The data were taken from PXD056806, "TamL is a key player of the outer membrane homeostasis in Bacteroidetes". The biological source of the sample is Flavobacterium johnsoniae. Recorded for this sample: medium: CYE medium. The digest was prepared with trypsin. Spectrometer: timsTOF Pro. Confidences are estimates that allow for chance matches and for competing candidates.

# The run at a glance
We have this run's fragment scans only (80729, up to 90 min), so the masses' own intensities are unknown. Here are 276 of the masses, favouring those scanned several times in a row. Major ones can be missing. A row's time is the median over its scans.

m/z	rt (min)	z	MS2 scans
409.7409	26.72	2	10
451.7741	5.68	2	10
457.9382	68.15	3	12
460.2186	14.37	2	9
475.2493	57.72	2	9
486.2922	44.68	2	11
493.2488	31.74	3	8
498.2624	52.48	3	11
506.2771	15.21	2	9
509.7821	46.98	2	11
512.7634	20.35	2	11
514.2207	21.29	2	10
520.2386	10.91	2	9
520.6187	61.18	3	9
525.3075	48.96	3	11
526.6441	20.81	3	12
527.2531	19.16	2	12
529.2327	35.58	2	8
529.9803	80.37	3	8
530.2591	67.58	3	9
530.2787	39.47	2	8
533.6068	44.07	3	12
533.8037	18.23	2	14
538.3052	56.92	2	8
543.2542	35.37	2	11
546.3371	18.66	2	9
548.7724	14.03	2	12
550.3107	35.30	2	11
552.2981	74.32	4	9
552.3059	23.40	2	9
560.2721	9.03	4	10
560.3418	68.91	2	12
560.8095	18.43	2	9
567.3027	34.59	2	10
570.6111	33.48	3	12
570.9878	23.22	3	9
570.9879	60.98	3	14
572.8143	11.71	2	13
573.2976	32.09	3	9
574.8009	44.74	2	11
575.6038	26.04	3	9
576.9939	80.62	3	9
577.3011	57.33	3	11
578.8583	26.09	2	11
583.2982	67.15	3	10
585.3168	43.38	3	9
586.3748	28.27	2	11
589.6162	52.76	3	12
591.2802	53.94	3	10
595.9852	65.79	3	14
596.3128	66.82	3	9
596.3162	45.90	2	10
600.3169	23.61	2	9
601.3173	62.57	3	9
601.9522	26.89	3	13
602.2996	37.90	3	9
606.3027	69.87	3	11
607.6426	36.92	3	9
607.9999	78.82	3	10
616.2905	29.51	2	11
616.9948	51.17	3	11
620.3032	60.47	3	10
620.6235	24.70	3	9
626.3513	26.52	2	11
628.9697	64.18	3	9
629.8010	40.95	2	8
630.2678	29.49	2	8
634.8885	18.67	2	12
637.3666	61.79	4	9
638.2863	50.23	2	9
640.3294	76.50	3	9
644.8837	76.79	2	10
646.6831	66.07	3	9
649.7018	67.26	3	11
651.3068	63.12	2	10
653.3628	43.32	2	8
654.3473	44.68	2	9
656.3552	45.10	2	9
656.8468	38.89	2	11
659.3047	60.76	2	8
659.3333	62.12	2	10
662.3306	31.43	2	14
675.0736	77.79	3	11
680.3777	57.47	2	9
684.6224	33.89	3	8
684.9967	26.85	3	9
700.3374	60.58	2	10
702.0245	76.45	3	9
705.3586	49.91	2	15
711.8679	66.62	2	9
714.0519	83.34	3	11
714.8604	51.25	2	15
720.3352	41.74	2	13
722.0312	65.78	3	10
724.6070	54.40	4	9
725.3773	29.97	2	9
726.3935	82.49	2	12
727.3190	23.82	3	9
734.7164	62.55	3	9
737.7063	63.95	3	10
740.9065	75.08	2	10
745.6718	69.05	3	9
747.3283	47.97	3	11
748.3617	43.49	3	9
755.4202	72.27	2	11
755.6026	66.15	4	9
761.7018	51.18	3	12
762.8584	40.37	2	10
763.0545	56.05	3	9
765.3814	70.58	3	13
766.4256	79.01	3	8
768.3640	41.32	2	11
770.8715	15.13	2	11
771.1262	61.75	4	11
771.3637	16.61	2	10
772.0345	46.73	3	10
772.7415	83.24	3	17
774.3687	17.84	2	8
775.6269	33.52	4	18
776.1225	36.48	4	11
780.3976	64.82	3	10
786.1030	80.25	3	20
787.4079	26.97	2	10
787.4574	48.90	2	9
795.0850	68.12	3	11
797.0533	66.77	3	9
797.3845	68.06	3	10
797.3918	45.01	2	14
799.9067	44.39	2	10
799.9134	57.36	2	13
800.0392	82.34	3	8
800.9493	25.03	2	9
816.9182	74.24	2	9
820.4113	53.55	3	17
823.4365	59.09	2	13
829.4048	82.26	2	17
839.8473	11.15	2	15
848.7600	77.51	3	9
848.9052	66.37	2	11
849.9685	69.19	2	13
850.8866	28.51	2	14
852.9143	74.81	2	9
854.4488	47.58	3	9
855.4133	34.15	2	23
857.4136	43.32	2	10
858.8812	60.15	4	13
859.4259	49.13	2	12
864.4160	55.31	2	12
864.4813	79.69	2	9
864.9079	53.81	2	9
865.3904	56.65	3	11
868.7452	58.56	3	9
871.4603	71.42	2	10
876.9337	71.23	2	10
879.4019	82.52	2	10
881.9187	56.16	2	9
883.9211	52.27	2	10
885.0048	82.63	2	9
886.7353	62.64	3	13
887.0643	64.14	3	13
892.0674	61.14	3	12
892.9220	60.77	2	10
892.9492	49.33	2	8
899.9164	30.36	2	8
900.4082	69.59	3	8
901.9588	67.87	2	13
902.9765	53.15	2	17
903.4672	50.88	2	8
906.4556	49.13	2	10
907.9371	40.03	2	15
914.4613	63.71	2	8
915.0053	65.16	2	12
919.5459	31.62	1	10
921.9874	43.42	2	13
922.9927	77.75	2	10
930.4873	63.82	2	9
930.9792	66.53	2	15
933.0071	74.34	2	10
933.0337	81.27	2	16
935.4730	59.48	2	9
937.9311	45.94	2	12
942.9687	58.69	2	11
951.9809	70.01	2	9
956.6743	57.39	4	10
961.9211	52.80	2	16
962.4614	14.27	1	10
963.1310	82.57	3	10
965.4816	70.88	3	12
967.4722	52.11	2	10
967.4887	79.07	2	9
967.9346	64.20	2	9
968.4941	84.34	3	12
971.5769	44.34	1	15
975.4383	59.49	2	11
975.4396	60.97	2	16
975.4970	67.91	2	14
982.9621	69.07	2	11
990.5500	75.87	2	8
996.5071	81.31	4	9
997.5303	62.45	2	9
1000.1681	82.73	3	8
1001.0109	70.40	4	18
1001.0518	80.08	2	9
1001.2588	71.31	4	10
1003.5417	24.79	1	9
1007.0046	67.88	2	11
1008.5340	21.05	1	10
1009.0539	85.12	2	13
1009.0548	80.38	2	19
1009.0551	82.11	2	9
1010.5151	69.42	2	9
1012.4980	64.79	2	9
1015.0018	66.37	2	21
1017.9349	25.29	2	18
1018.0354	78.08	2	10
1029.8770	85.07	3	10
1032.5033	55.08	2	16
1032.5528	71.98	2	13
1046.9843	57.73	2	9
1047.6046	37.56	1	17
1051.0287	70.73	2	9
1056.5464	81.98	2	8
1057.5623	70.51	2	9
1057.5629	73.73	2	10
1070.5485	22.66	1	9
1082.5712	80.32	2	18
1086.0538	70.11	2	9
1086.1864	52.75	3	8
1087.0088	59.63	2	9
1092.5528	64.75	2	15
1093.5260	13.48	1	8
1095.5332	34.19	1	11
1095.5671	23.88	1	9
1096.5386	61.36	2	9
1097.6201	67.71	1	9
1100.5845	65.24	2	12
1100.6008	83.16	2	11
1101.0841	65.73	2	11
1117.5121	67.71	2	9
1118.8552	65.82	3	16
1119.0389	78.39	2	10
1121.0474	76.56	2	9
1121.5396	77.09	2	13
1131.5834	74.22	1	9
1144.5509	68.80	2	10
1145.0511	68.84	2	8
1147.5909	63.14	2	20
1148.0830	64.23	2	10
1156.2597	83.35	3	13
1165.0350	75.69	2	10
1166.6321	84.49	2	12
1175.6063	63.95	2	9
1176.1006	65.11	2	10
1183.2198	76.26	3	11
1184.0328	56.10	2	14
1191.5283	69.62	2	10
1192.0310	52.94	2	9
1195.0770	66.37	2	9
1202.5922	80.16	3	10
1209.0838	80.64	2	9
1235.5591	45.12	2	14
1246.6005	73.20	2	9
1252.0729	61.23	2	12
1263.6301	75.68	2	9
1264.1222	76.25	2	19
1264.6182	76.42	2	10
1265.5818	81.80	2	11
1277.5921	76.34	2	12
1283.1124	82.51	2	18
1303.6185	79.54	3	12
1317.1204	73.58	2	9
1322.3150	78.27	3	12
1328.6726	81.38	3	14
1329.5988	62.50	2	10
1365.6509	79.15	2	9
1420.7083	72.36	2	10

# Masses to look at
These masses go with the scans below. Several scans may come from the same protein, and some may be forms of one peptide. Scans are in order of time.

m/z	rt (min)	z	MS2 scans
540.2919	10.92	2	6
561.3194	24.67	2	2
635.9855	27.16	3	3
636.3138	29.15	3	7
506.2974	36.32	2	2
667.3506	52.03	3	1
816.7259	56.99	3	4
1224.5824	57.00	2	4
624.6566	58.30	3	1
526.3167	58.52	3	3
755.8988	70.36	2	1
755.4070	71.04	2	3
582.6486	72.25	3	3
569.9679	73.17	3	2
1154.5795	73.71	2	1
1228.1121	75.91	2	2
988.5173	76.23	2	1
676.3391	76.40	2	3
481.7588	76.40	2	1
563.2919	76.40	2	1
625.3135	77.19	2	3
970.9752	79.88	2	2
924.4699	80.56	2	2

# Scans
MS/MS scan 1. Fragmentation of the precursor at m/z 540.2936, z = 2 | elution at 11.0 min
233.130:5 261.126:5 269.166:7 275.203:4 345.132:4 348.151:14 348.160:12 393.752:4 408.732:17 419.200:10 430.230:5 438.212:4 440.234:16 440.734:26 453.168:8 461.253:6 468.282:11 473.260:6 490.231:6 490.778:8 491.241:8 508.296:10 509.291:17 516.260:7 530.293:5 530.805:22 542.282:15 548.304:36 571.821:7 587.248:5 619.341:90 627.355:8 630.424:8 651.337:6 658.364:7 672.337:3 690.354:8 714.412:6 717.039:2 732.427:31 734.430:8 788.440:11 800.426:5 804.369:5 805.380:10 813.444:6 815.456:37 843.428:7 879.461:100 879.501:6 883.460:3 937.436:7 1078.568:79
What each peak is: 548.304 = y5; 619.341 = y6 +A; 732.427 = y7 +I; 879.461 = y8 +M(ox); 440.234 = y8++; 348.160 = b3 +TVM(ox); 690.354 = b7; 805.380 = b8 +D; 530.293 = y5-H2O; 714.412 = y7-H2O; 468.282 = b5-CH4SO; 672.337 = b7-H2O; 508.296 = precursor-CH4SO++; 233.130 = M(ox)I-CO internal; 261.126 = M(ox)I internal
Likeliest peptide: TVM(ox)IAGTDKK
Probability correct: 99%

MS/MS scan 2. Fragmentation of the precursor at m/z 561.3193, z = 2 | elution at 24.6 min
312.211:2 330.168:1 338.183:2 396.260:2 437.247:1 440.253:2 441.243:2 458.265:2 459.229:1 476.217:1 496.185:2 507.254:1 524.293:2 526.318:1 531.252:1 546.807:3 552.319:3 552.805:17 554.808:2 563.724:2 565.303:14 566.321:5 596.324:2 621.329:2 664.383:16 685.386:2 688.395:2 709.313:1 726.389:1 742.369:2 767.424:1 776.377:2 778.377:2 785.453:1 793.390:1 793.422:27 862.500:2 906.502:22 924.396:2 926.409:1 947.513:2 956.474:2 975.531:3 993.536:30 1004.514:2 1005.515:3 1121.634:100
What each peak is: 338.183 = y2 +YR; 437.247 = y3 +V; 565.303 = y4 +Q; 664.383 = y5 +V; 793.422 = y6 +E; 906.502 = y7 +I; 993.536 = y8 +S; 458.265 = b4; 685.386 = b6 +VQ; 947.513 = b8 +VY; 975.531 = y8-H2O; 440.253 = b4-H2O; 441.243 = b4-NH3; 767.424 = b7-NH3; 552.319 = precursor-H2O++; 552.805 = precursor-NH3++; 1121.634 = precursor; 330.168 = SIE internal
Likeliest peptide: KSIEVQVYR
Probability correct: 99%

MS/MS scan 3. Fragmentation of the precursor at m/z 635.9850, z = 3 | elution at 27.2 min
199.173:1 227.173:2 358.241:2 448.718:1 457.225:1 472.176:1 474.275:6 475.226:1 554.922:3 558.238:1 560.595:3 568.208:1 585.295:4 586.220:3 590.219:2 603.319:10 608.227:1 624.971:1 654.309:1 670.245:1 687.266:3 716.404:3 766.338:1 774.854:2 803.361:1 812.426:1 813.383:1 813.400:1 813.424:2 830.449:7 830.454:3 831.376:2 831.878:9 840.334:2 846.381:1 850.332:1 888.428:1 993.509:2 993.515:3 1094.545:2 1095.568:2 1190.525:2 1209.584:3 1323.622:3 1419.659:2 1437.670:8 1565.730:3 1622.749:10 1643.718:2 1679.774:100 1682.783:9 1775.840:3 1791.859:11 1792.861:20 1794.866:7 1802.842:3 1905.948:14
What each peak is: 474.275 = y4; 603.319 = y5 +E; 716.404 = y6 +I; 830.449 = y7 +N; 993.509 = y8 +Y; 1094.545 = y9 +T; 1209.584 = y10 +D; 1323.622 = y11 +N; 1437.670 = y12 +N; 1565.730 = y13 +Q; 1622.749 = y14 +G; 1679.774 = y15 +G; 560.595 = y15+++; 1792.861 = y16 +I; 227.173 = b2 +LI; 1190.525 = b11; 812.426 = y7-H2O; 813.424 = y7-NH3; 1419.659 = y12-H2O; 774.854 = y13-NH3++; 803.361 = y14-NH3++; 831.376 = y15-H2O++; 831.878 = y15-NH3++; 1775.840 = y16-NH3; 888.428 = y16-NH3++; 1905.948 = precursor; 472.176 = QNND internal
Likeliest peptide: LIGGQNNDTYNIENGRK
Probability correct: 99%

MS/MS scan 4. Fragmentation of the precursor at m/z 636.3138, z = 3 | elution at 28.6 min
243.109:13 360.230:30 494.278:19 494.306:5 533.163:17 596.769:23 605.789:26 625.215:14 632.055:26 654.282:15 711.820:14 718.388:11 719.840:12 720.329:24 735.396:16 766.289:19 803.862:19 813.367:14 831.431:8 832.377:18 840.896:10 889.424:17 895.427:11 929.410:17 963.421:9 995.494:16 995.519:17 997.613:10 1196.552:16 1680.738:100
What each peak is: 360.230 = y3 +GRK; 831.431 = y7; 605.789 = y10++ +DTY; 719.840 = y12++ +NN; 1680.738 = y15 +GGQ; 840.896 = y15++; 803.862 = y14-NH3++; 832.377 = y15-NH3++; 895.427 = b9-H2O; 243.109 = QN internal
Likeliest peptide: LIGGQNNDTYNIEN(deam)GRK
Probability correct: 70%

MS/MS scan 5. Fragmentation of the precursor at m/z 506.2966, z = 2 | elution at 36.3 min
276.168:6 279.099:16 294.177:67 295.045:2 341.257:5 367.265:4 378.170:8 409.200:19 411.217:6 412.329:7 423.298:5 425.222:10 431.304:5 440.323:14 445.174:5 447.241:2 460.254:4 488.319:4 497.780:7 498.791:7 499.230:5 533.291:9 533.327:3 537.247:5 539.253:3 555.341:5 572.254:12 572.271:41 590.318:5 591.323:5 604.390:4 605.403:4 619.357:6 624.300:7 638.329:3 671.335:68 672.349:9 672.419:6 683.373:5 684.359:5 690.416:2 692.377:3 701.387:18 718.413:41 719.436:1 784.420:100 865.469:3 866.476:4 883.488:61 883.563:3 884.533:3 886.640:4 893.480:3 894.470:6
What each peak is: 294.177 = y2 +FK; 409.200 = y3 +D; 572.271 = y4 +Y; 671.335 = y5 +V; 784.420 = y6 +I; 883.488 = y7 +V; 341.257 = b3 +KVI; 440.323 = b4 +V; 718.413 = b6 +YD; 865.469 = b7 +F; 276.168 = y2-H2O; 866.476 = y7-NH3; 423.298 = b4-NH3; 701.387 = b6-NH3; 412.329 = a4; 690.416 = a6; 497.780 = precursor-NH3++
Likeliest peptide: KVIVYDFK
Probability correct: 99%

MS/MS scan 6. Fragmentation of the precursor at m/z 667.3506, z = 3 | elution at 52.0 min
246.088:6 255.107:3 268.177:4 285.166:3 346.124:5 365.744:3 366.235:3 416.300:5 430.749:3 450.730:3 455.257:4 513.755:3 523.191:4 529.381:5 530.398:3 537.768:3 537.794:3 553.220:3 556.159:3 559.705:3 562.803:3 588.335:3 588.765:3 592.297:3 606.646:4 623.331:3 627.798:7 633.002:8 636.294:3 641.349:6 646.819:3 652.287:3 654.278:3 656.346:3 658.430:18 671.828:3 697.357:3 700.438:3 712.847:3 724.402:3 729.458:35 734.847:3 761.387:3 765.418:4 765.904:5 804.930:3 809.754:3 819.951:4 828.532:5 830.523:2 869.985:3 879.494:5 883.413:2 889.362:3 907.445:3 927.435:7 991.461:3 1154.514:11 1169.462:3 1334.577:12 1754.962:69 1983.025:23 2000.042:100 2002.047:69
What each peak is: 416.300 = y3 +IRK; 529.381 = y4 +I; 658.430 = y5 +E; 729.458 = y6 +A; 828.532 = y7 +V; 765.418 = y13++; 1754.962 = y15 +PK; 246.088 = b2 +NM; 636.294 = b11++; 671.828 = b12++ +A; 1154.514 = b10-H2O; 627.798 = b11-NH3++; 2000.042 = precursor; 346.124 = DET internal; 697.357 = PKEVQD internal
Likeliest peptide: NMPKEVQDETVAEIIRK
Probability correct: 90%

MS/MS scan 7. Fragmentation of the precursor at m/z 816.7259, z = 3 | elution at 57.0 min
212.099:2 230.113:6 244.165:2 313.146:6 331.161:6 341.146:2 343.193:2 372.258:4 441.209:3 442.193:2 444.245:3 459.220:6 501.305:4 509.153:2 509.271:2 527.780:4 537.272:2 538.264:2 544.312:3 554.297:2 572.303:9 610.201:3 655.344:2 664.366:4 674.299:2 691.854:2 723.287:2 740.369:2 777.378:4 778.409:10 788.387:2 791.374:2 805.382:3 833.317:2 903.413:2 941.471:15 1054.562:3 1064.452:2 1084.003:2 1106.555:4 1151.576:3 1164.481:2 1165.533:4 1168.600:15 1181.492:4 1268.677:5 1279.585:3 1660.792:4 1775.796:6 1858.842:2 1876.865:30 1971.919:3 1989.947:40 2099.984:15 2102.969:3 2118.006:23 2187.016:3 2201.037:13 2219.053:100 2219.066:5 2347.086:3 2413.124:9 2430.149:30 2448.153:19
What each peak is: 244.165 = y2 +PK; 372.258 = y3 +K; 501.305 = y4 +E; 664.366 = y5 +Y; 778.409 = y6 +N; 941.471 = y7 +Y; 1054.562 = y8 +L; 527.780 = y8++; 1168.600 = y9 +N; 691.854 = y11++ +DV; 1660.792 = y13 +DY; 1775.796 = y14 +D; 1876.865 = y15 +T; 1989.947 = y16 +L; 2118.006 = y17 +Q; 2219.053 = y18 +T; 2347.086 = y19 +Q; 230.113 = b2 +TQ; 331.161 = b3 +T; 459.220 = b4 +Q; 572.303 = b5 +L; 788.387 = b7 +TD; 903.413 = b8 +D; 1181.492 = b10 +YD; 1151.576 = y9-NH3; 1858.842 = y15-H2O; 1971.919 = y16-H2O; 2099.984 = y17-H2O; 2201.037 = y18-H2O; 1165.533 = y19-NH3++; 212.099 = b2-H2O; 313.146 = b3-H2O; 441.209 = b4-H2O; 442.193 = b4-NH3; 554.297 = b5-H2O; 655.344 = b6-H2O; 1164.481 = b10-NH3; 2187.016 = b18-H2O; 544.312 = a5; 2448.153 = precursor; 444.245 = TQLT internal; 509.153 = DDYD internal
Likeliest peptide: TQTQLTDDYDVNLYNYEKPK
Probability correct: 99%

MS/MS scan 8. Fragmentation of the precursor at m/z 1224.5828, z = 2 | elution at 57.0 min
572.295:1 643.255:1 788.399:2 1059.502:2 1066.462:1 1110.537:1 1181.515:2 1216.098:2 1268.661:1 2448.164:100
What each peak is: 1059.502 = y17++; 572.295 = b5; 1066.462 = b9; 1181.515 = b10 +D; 2448.164 = precursor
Likeliest peptide: TQTQLTDDYDVNLYNYEKPK
Probability correct: 60%

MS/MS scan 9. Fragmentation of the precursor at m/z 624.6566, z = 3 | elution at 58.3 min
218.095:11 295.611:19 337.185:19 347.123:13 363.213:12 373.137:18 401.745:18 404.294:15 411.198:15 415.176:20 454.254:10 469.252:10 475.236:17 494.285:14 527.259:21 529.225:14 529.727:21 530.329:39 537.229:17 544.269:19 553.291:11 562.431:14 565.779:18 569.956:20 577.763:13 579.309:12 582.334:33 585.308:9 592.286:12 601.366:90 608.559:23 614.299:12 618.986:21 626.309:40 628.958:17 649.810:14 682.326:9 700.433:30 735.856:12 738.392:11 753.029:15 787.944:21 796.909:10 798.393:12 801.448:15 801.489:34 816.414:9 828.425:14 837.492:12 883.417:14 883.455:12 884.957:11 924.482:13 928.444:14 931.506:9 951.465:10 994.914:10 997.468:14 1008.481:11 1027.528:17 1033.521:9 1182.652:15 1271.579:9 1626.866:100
Compared with scan 6, the neutral mass is about 128.08 Da lighter. Moved by the same mass: that scan's y6 to 601.366 (y5 here), y7 to 700.433 (y6 here), y15 to 1626.866 (y14 here).
What each peak is: 530.329 = y4; 601.366 = y5 +A; 700.433 = y6 +V; 801.489 = y7 +T; 1626.866 = y14; 682.326 = b6-NH3; 577.763 = b10-H2O++; 218.095 = a2; 373.137 = QDE internal
Likeliest peptide: NMPKEVQDETVAEIIR
Probability correct: 90%

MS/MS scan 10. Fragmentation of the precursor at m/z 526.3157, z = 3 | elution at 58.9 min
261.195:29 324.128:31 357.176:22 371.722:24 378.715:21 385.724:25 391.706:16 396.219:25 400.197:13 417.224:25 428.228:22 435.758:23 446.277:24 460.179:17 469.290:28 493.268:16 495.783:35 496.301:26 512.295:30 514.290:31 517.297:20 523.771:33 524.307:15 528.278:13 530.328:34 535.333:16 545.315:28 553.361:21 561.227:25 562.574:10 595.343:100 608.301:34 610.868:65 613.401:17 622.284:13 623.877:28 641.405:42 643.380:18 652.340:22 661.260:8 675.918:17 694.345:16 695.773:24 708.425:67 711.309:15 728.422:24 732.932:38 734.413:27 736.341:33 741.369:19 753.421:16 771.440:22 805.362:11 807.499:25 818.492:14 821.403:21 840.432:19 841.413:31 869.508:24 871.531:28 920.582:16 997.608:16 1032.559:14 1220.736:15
What each peak is: 524.307 = y4; 595.343 = y5 +A; 708.425 = y6 +L; 807.499 = y7 +V; 920.582 = y8 +L; 1220.736 = y11 +N(deam)GK; 610.868 = y11++; 385.724 = b7++; 869.508 = b8 +V; 753.421 = b7-NH3
Likeliest peptide: IDKN(deam)GKLVLATYLK
Probability correct: 95%

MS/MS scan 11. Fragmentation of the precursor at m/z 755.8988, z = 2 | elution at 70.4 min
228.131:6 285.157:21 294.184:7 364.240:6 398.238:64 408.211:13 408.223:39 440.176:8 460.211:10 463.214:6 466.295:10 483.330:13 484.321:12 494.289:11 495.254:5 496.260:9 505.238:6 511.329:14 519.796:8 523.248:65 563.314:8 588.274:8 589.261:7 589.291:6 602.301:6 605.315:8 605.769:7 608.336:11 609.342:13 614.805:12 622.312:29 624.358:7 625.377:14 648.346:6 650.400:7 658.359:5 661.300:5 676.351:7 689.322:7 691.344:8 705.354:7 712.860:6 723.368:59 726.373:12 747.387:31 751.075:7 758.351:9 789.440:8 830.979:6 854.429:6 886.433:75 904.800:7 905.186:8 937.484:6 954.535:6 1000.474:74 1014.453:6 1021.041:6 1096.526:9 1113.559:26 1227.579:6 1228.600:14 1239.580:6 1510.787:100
What each peak is: 294.184 = y2 +FK; 408.223 = y3 +N; 523.248 = y4 +N(deam); 622.312 = y5 +V; 723.368 = y6 +T; 886.433 = y7 +Y; 1000.474 = y8 +N; 1113.559 = y9 +L; 1227.579 = y10 +N; 398.238 = b4; 511.329 = b5 +L; 625.377 = b6 +N; 505.238 = y4-H2O; 705.354 = y6-H2O; 1096.526 = y9-NH3; 494.289 = b5-NH3; 608.336 = b6-NH3; 483.330 = a5; 747.387 = precursor-NH3++; 1510.787 = precursor; 285.157 = GIN internal
Likeliest peptide: LGINLNYTVN(deam)NFK
Probability correct: 95%
Next best: LGINLNYTVNN(deam)FK (5%)

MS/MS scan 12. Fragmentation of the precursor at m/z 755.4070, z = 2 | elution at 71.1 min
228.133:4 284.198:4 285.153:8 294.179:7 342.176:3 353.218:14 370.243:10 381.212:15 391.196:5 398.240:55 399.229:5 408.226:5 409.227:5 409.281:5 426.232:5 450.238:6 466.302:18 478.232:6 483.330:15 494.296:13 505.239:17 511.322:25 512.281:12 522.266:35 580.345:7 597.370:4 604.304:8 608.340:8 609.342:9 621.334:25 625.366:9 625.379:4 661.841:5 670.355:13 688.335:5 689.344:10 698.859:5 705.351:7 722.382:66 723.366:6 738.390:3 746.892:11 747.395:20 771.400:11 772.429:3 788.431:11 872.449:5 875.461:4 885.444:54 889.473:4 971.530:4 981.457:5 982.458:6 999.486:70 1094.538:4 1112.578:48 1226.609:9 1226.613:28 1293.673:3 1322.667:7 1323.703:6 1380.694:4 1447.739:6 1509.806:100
Compared with scan 11, the neutral mass is about 0.98 Da lighter. Shared peaks include scan 11's b4, b5, b6, y2 and y3. Moved by the same mass: that scan's y4 to 522.266, y5 to 621.334, y6 to 722.382, y7 to 885.444, y8 to 999.486.
What each peak is: 294.179 = y2 +FK; 408.226 = y3 +N; 522.266 = y4 +N; 621.334 = y5 +V; 722.382 = y6 +T; 885.444 = y7 +Y; 999.486 = y8 +N; 1112.578 = y9 +L; 1226.613 = y10 +N; 670.355 = y11++ +I; 698.859 = y12++ +G; 284.198 = b3 +LGI; 398.240 = b4 +N; 511.322 = b5 +L; 625.366 = b6 +N; 788.431 = b7 +Y; 889.473 = b8 +T; 391.196 = y3-NH3; 505.239 = y4-NH3; 604.304 = y5-NH3; 705.351 = y6-NH3; 982.458 = y8-NH3; 1322.667 = y11-NH3; 661.841 = y11-NH3++; 381.212 = b4-NH3; 494.296 = b5-NH3; 608.340 = b6-NH3; 771.400 = b7-NH3; 872.449 = b8-NH3; 971.530 = b9-NH3; 370.243 = a4; 483.330 = a5; 597.370 = a6; 746.892 = precursor-NH3++; 1509.806 = precursor; 228.133 = IN internal; 285.153 = GIN internal; 342.176 = NLN internal; 478.232 = NYTV internal; 747.395 = precursor-NH3++ 13C
Likeliest peptide: LGINLNYTVNNFK
Probability correct: 99%

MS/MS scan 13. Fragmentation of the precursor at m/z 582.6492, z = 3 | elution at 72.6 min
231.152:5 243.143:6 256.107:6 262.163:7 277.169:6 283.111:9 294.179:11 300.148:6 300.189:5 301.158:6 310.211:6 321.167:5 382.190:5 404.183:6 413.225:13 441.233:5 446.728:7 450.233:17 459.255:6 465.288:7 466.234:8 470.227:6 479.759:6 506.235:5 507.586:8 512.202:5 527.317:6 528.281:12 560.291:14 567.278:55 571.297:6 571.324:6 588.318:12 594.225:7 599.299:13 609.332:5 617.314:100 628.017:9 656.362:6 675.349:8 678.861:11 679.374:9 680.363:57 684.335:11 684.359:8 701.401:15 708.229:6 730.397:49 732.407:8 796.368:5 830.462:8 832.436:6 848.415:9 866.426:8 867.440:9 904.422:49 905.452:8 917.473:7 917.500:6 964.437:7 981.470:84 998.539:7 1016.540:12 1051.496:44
What each peak is: 413.225 = y3 +THR; 560.291 = y4 +F; 617.314 = y5 +G; 730.397 = y6 +L; 678.861 = y12++; 243.143 = b2 +KN; 588.318 = b5 +FPT; 701.401 = b6 +L; 917.473 = b8 +ES; 1016.540 = b9 +V; 599.299 = y5-H2O; 450.233 = b8-H2O++; 998.539 = b9-H2O; 300.189 = SVL internal; 441.233 = PTLE internal
Likeliest peptide: KNFPTLESVLGFTHR
Probability correct: 99%

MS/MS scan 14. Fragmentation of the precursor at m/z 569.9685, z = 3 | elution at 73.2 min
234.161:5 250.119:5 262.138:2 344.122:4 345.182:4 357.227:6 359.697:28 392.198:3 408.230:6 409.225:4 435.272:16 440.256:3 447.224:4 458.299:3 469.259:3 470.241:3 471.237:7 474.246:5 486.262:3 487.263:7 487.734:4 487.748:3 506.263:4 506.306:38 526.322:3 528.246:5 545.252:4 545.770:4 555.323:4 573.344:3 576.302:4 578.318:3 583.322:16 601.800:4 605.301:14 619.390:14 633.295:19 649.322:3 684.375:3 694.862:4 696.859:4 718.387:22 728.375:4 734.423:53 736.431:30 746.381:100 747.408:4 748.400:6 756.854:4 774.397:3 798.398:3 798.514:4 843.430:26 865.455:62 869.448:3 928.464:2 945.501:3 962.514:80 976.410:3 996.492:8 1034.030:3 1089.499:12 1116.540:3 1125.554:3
What each peak is: 435.272 = y3 +FLR; 506.306 = y4 +A; 619.390 = y5 +L; 734.423 = y6 +D; 865.455 = y7 +M; 962.514 = y8 +P; 1125.554 = y9 +Y; 357.227 = b3 +LSR; 486.262 = b4 +E; 583.322 = b5 +P; 746.381 = b6 +Y; 843.430 = b7 +P; 487.748 = b8++ +M; 1089.499 = b9 +D; 545.252 = b9++; 601.800 = b10++ +L; 945.501 = y8-NH3; 728.375 = b6-H2O; 555.323 = a5; 718.387 = a6; 447.224 = DLAF internal; 528.246 = PMDLA internal
Likeliest peptide: LSREPYPMDLAFLR
Probability correct: 99%

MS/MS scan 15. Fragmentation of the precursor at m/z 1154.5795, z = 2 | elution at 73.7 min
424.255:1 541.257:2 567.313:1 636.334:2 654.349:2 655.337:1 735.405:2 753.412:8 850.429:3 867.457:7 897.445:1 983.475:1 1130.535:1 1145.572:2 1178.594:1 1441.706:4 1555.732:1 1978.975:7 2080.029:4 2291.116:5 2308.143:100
What each peak is: 567.313 = y5; 983.475 = y9; 1130.535 = y10 +F; 1441.706 = y13 +PDV; 1555.732 = y14 +N; 1978.975 = y18; 2080.029 = y19 +T; 541.257 = b5; 654.349 = b6 +I; 753.412 = b7 +V; 867.457 = b8 +N; 1178.594 = b11 +PDV; 636.334 = b6-H2O; 735.405 = b7-H2O; 850.429 = b8-NH3; 1145.572 = precursor-H2O++; 2308.143 = precursor; 424.255 = PNIV internal
Likeliest peptide: IDTPNIVNPDVFSSQNYGSLK
Probability correct: 90%

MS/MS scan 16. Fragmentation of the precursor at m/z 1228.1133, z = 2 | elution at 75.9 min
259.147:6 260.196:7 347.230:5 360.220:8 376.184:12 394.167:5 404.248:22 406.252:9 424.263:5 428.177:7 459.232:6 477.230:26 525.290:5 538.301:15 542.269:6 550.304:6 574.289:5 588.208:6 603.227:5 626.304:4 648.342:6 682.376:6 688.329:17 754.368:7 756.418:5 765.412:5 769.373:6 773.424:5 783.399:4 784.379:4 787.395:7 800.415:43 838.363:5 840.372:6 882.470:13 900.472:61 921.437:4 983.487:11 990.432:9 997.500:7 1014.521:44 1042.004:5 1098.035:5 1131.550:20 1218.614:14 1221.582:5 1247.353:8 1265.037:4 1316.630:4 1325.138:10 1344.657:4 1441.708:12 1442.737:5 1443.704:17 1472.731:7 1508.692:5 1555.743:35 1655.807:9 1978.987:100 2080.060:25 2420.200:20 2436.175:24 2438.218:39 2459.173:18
Relative to scan 15, the neutral mass is about 147.07 Da heavier. Shared peaks include scan 15's y9, y13, y14, y18 and y19. Shifted by that mass: that scan's b5 to 688.329 (b6 here), b7 to 900.472 (b8 here), b8 to 1014.521 (b9 here).
What each peak is: 260.196 = y2 +LK; 347.230 = y3 +S; 404.248 = y4 +G; 983.487 = y9; 1344.657 = y12 +DVF; 1441.708 = y13 +P; 1555.743 = y14 +N; 1978.987 = y18; 2080.060 = y19 +T; 1098.035 = y20++ +D; 376.184 = b3 +FID; 477.230 = b4 +T; 574.289 = b5 +P; 688.329 = b6 +N; 900.472 = b8 +IV; 1014.521 = b9 +N; 1472.731 = b13; 769.373 = y14-H2O++; 459.232 = b4-H2O; 783.399 = b7-H2O; 784.379 = b7-NH3; 882.470 = b8-H2O; 997.500 = b9-NH3; 428.177 = DTPN internal; 538.301 = PNIVN internal
Likeliest peptide: FIDTPNIVNPDVFSSQNYGSLK
Probability correct: 99%

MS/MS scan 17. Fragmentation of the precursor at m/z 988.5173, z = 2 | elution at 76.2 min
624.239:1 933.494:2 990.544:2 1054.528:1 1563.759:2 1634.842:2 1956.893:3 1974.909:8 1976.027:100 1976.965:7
What each peak is: 1054.528 = y10; 1976.027 = precursor
Likeliest peptide: KTIAPFTYGILGGFDYGR
Probability correct: 60%

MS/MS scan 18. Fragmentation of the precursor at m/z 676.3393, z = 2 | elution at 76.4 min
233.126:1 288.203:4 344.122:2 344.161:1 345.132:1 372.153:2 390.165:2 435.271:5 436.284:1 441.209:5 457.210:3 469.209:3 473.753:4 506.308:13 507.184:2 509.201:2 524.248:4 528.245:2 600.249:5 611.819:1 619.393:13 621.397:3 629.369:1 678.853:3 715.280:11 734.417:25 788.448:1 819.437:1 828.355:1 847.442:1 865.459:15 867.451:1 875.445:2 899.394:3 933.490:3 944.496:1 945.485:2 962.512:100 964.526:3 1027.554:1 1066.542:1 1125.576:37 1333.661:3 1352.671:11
Relative to scan 14, this peptide measures about 356.22 Da lighter. The peaks in common include scan 14's y3, y4, y5, y6, y7, y8 and y9. Moved by the same mass: that scan's b6 to 390.165 (b3 here).
What each peak is: 288.203 = y2 +LR; 435.271 = y3 +F; 506.308 = y4 +A; 619.393 = y5 +L; 734.417 = y6 +D; 865.459 = y7 +M; 962.512 = y8 +P; 1125.576 = y9 +Y; 611.819 = y10++ +P; 390.165 = b3 +EPY; 847.442 = y7-H2O; 944.496 = y8-H2O; 945.485 = y8-NH3; 372.153 = b3-H2O; 469.209 = b4-H2O; 600.249 = b5-H2O; 715.280 = b6-H2O; 828.355 = b7-H2O; 899.394 = b8-H2O; 457.210 = PMDL internal; 528.245 = PMDLA internal
Likeliest peptide: EPYPMDLAFLR
Probability correct: 99%

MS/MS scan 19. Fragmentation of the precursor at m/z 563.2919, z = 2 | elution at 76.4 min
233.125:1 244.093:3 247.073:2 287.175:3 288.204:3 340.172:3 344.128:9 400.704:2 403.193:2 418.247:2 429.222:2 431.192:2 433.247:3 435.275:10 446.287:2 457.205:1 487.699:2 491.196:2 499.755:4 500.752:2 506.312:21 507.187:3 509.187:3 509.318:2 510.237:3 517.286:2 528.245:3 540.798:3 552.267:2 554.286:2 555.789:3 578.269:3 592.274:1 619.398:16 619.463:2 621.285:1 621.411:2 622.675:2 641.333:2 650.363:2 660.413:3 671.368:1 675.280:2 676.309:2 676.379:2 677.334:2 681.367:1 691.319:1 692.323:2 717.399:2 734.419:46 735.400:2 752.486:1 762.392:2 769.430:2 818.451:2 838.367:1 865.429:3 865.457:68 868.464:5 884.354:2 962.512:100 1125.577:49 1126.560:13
Relative to scan 18, this peptide measures about 226.09 Da lighter. Recurring here: scan 18's y2, y3, y4, y5, y6, y7 and y8.
What each peak is: 288.204 = y2 +LR; 435.275 = y3 +F; 506.312 = y4 +A; 619.398 = y5 +L; 734.419 = y6 +D; 865.457 = y7 +M; 962.512 = y8 +P; 507.187 = b4; 691.319 = b6 +LA; 838.367 = b7 +F; 418.247 = y3-NH3; 717.399 = y6-NH3; 233.125 = a2; 554.286 = precursor-H2O++; 1125.577 = precursor; 247.073 = MD internal; 344.128 = PMD internal; 528.245 = PMDLA internal
Likeliest peptide: YPMDLAFLR
Probability correct: 99%

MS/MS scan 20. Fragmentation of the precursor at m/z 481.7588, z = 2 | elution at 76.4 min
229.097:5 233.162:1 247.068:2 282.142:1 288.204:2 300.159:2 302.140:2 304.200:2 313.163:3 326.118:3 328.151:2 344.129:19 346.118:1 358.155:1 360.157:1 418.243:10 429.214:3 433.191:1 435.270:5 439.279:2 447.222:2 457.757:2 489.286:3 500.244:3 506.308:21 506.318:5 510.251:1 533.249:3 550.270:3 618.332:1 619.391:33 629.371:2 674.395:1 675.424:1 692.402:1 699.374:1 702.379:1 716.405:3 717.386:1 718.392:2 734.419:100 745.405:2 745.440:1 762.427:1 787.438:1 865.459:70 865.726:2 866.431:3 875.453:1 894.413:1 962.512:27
Compared with scan 19, the neutral mass is about 163.07 Da lighter. The peaks in common include that scan's y2, y3, y4, y5, y6 and y7. Moved by the same mass: scan 19's b4 to 344.129 (b3 here).
What each peak is: 288.204 = y2 +LR; 435.270 = y3 +F; 506.308 = y4 +A; 619.391 = y5 +L; 734.419 = y6 +D; 865.459 = y7 +M; 229.097 = b2 +PM; 344.129 = b3 +D; 418.243 = y3-NH3; 489.286 = y4-NH3; 716.405 = y6-H2O; 717.386 = y6-NH3; 326.118 = b3-H2O; 962.512 = precursor; 360.157 = MDL internal; 447.222 = DLAF internal
Likeliest peptide: PMDLAFLR
Probability correct: 99%

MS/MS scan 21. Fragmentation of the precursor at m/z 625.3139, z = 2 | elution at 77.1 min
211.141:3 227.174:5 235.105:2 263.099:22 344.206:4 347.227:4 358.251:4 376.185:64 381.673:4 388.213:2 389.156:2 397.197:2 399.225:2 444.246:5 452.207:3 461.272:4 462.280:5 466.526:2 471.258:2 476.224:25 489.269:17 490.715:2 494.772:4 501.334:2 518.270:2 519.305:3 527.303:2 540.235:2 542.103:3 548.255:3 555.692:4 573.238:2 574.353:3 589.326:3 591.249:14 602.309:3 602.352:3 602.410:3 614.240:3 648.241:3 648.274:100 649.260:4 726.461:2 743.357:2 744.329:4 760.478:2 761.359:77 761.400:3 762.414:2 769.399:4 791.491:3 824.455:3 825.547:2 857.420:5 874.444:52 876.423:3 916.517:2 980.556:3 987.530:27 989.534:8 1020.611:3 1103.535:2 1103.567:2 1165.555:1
What each peak is: 476.224 = y3 +WDR; 591.249 = y4 +D; 648.274 = y5 +G; 761.359 = y6 +I; 874.444 = y7 +L; 987.530 = y8 +I; 263.099 = b2 +FD; 376.185 = b3 +I; 489.269 = b4 +L; 602.352 = b5 +I; 573.238 = y4-H2O; 743.357 = y6-H2O; 744.329 = y6-NH3; 857.420 = y7-NH3; 471.258 = b4-H2O; 235.105 = a2; 461.272 = a4; 227.174 = IL internal; 399.225 = LIGD internal
Likeliest peptide: FDILIGDWDR
Probability correct: 99%

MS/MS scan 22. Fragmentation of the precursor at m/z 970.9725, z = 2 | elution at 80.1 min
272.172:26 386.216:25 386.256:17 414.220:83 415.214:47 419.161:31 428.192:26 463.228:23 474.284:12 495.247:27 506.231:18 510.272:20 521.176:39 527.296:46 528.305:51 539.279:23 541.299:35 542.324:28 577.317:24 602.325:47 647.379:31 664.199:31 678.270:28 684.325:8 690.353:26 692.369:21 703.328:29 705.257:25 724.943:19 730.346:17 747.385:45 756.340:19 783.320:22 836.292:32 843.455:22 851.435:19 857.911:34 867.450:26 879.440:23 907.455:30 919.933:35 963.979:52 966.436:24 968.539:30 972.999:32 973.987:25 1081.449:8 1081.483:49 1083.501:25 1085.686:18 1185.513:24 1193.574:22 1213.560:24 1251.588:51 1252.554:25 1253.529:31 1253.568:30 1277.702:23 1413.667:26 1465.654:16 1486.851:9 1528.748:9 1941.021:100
What each peak is: 966.436 = y8; 1081.483 = y9 +D; 1251.588 = y11 +GL; 414.220 = b3 +NLW; 527.296 = b4 +I; 690.353 = b5 +Y; 747.385 = b6 +G; 510.272 = b4-NH3; 730.346 = b6-NH3; 843.455 = b7-NH3; 386.216 = a3
Likeliest peptide: NLWIYGLDDN(deam)DVFEVK
Probability correct: 50%

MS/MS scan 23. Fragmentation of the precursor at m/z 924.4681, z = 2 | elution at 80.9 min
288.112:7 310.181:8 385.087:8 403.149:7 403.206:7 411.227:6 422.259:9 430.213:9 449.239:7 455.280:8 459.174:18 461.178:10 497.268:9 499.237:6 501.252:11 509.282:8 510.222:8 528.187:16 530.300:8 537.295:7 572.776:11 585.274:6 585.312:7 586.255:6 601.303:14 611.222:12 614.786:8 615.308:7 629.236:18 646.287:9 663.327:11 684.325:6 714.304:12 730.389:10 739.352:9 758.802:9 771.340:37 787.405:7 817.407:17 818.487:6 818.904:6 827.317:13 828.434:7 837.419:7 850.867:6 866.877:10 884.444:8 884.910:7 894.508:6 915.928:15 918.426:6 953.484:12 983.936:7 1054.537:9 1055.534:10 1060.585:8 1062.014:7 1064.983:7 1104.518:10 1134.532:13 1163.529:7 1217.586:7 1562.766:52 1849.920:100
What each peak is: 510.222 = y4; 771.340 = y7 +GGF; 884.444 = y8 +L; 1054.537 = y10 +GI; 1217.586 = y11 +Y; 1562.766 = y14 +PFT; 817.407 = y15++ +A; 530.300 = b5; 1055.534 = y10 13C
Likeliest peptide: TIAPFTYGILGGFDYGR
Probability correct: 99%

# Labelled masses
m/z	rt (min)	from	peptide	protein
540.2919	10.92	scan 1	TVM(ox)IAGTDKK	Metallophosphoesterase (A5FA43)
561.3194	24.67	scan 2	KSIEVQVYR	Metallophosphoesterase (A5FA43)
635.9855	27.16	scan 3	LIGGQNNDTYNIENGRK	Metallophosphoesterase (A5FA43)
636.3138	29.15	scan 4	LIGGQNNDTYNIEN(deam)GRK (uncertain)	Metallophosphoesterase (A5FA43), if the peptide is right
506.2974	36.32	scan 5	KVIVYDFK	Metallophosphoesterase (A5FA43)
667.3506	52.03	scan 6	NMPKEVQDETVAEIIRK	Metallophosphoesterase (A5FA43)
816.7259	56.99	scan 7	TQTQLTDDYDVNLYNYEKPK	Metallophosphoesterase (A5FA43)
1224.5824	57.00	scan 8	TQTQLTDDYDVNLYNYEKPK (uncertain)	Metallophosphoesterase (A5FA43), if the peptide is right
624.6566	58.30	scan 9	NMPKEVQDETVAEIIR	Metallophosphoesterase (A5FA43)
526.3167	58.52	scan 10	IDKN(deam)GKLVLATYLK	Metallophosphoesterase (A5FA43)
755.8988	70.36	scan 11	LGINLNYTVN(deam)NFK (site uncertain)	Metallophosphoesterase (A5FA43)
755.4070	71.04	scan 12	LGINLNYTVNNFK	Metallophosphoesterase (A5FA43)
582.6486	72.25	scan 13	KNFPTLESVLGFTHR	Metallophosphoesterase (A5FA43)
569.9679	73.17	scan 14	LSREPYPMDLAFLR	Metallophosphoesterase (A5FA43)
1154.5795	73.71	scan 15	IDTPNIVNPDVFSSQNYGSLK	Metallophosphoesterase (A5FA43)
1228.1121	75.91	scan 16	FIDTPNIVNPDVFSSQNYGSLK	Metallophosphoesterase (A5FA43)
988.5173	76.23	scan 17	KTIAPFTYGILGGFDYGR (uncertain)	Metallophosphoesterase (A5FA43), if the peptide is right
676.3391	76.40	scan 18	EPYPMDLAFLR	Metallophosphoesterase (A5FA43)
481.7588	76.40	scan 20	PMDLAFLR	Metallophosphoesterase (A5FA43)
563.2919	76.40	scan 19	YPMDLAFLR	Metallophosphoesterase (A5FA43)
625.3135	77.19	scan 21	FDILIGDWDR	Metallophosphoesterase (A5FA43)
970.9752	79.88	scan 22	NLWIYGLDDN(deam)DVFEVK (uncertain)	Metallophosphoesterase (A5FA43), if the peptide is right
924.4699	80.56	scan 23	TIAPFTYGILGGFDYGR	Metallophosphoesterase (A5FA43)

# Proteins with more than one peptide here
- Scans 1, 2, 3, 5, 6, 7, 9, 10, 11, 12, 13, 14, 15, 16, 18, 19, 20, 21 and 23: 18 peptides of Metallophosphoesterase (Fjoh_4929, A5FA43). These scans cover residues 615-624, 686-699, 728-744, 766-775, 786-794, 841-864, 876-895, 915-927, 1039-1060, 1095-1123 and 1176-1192 of its 1243 residues. Scans 4, 8, 17 and 22 may belong here too.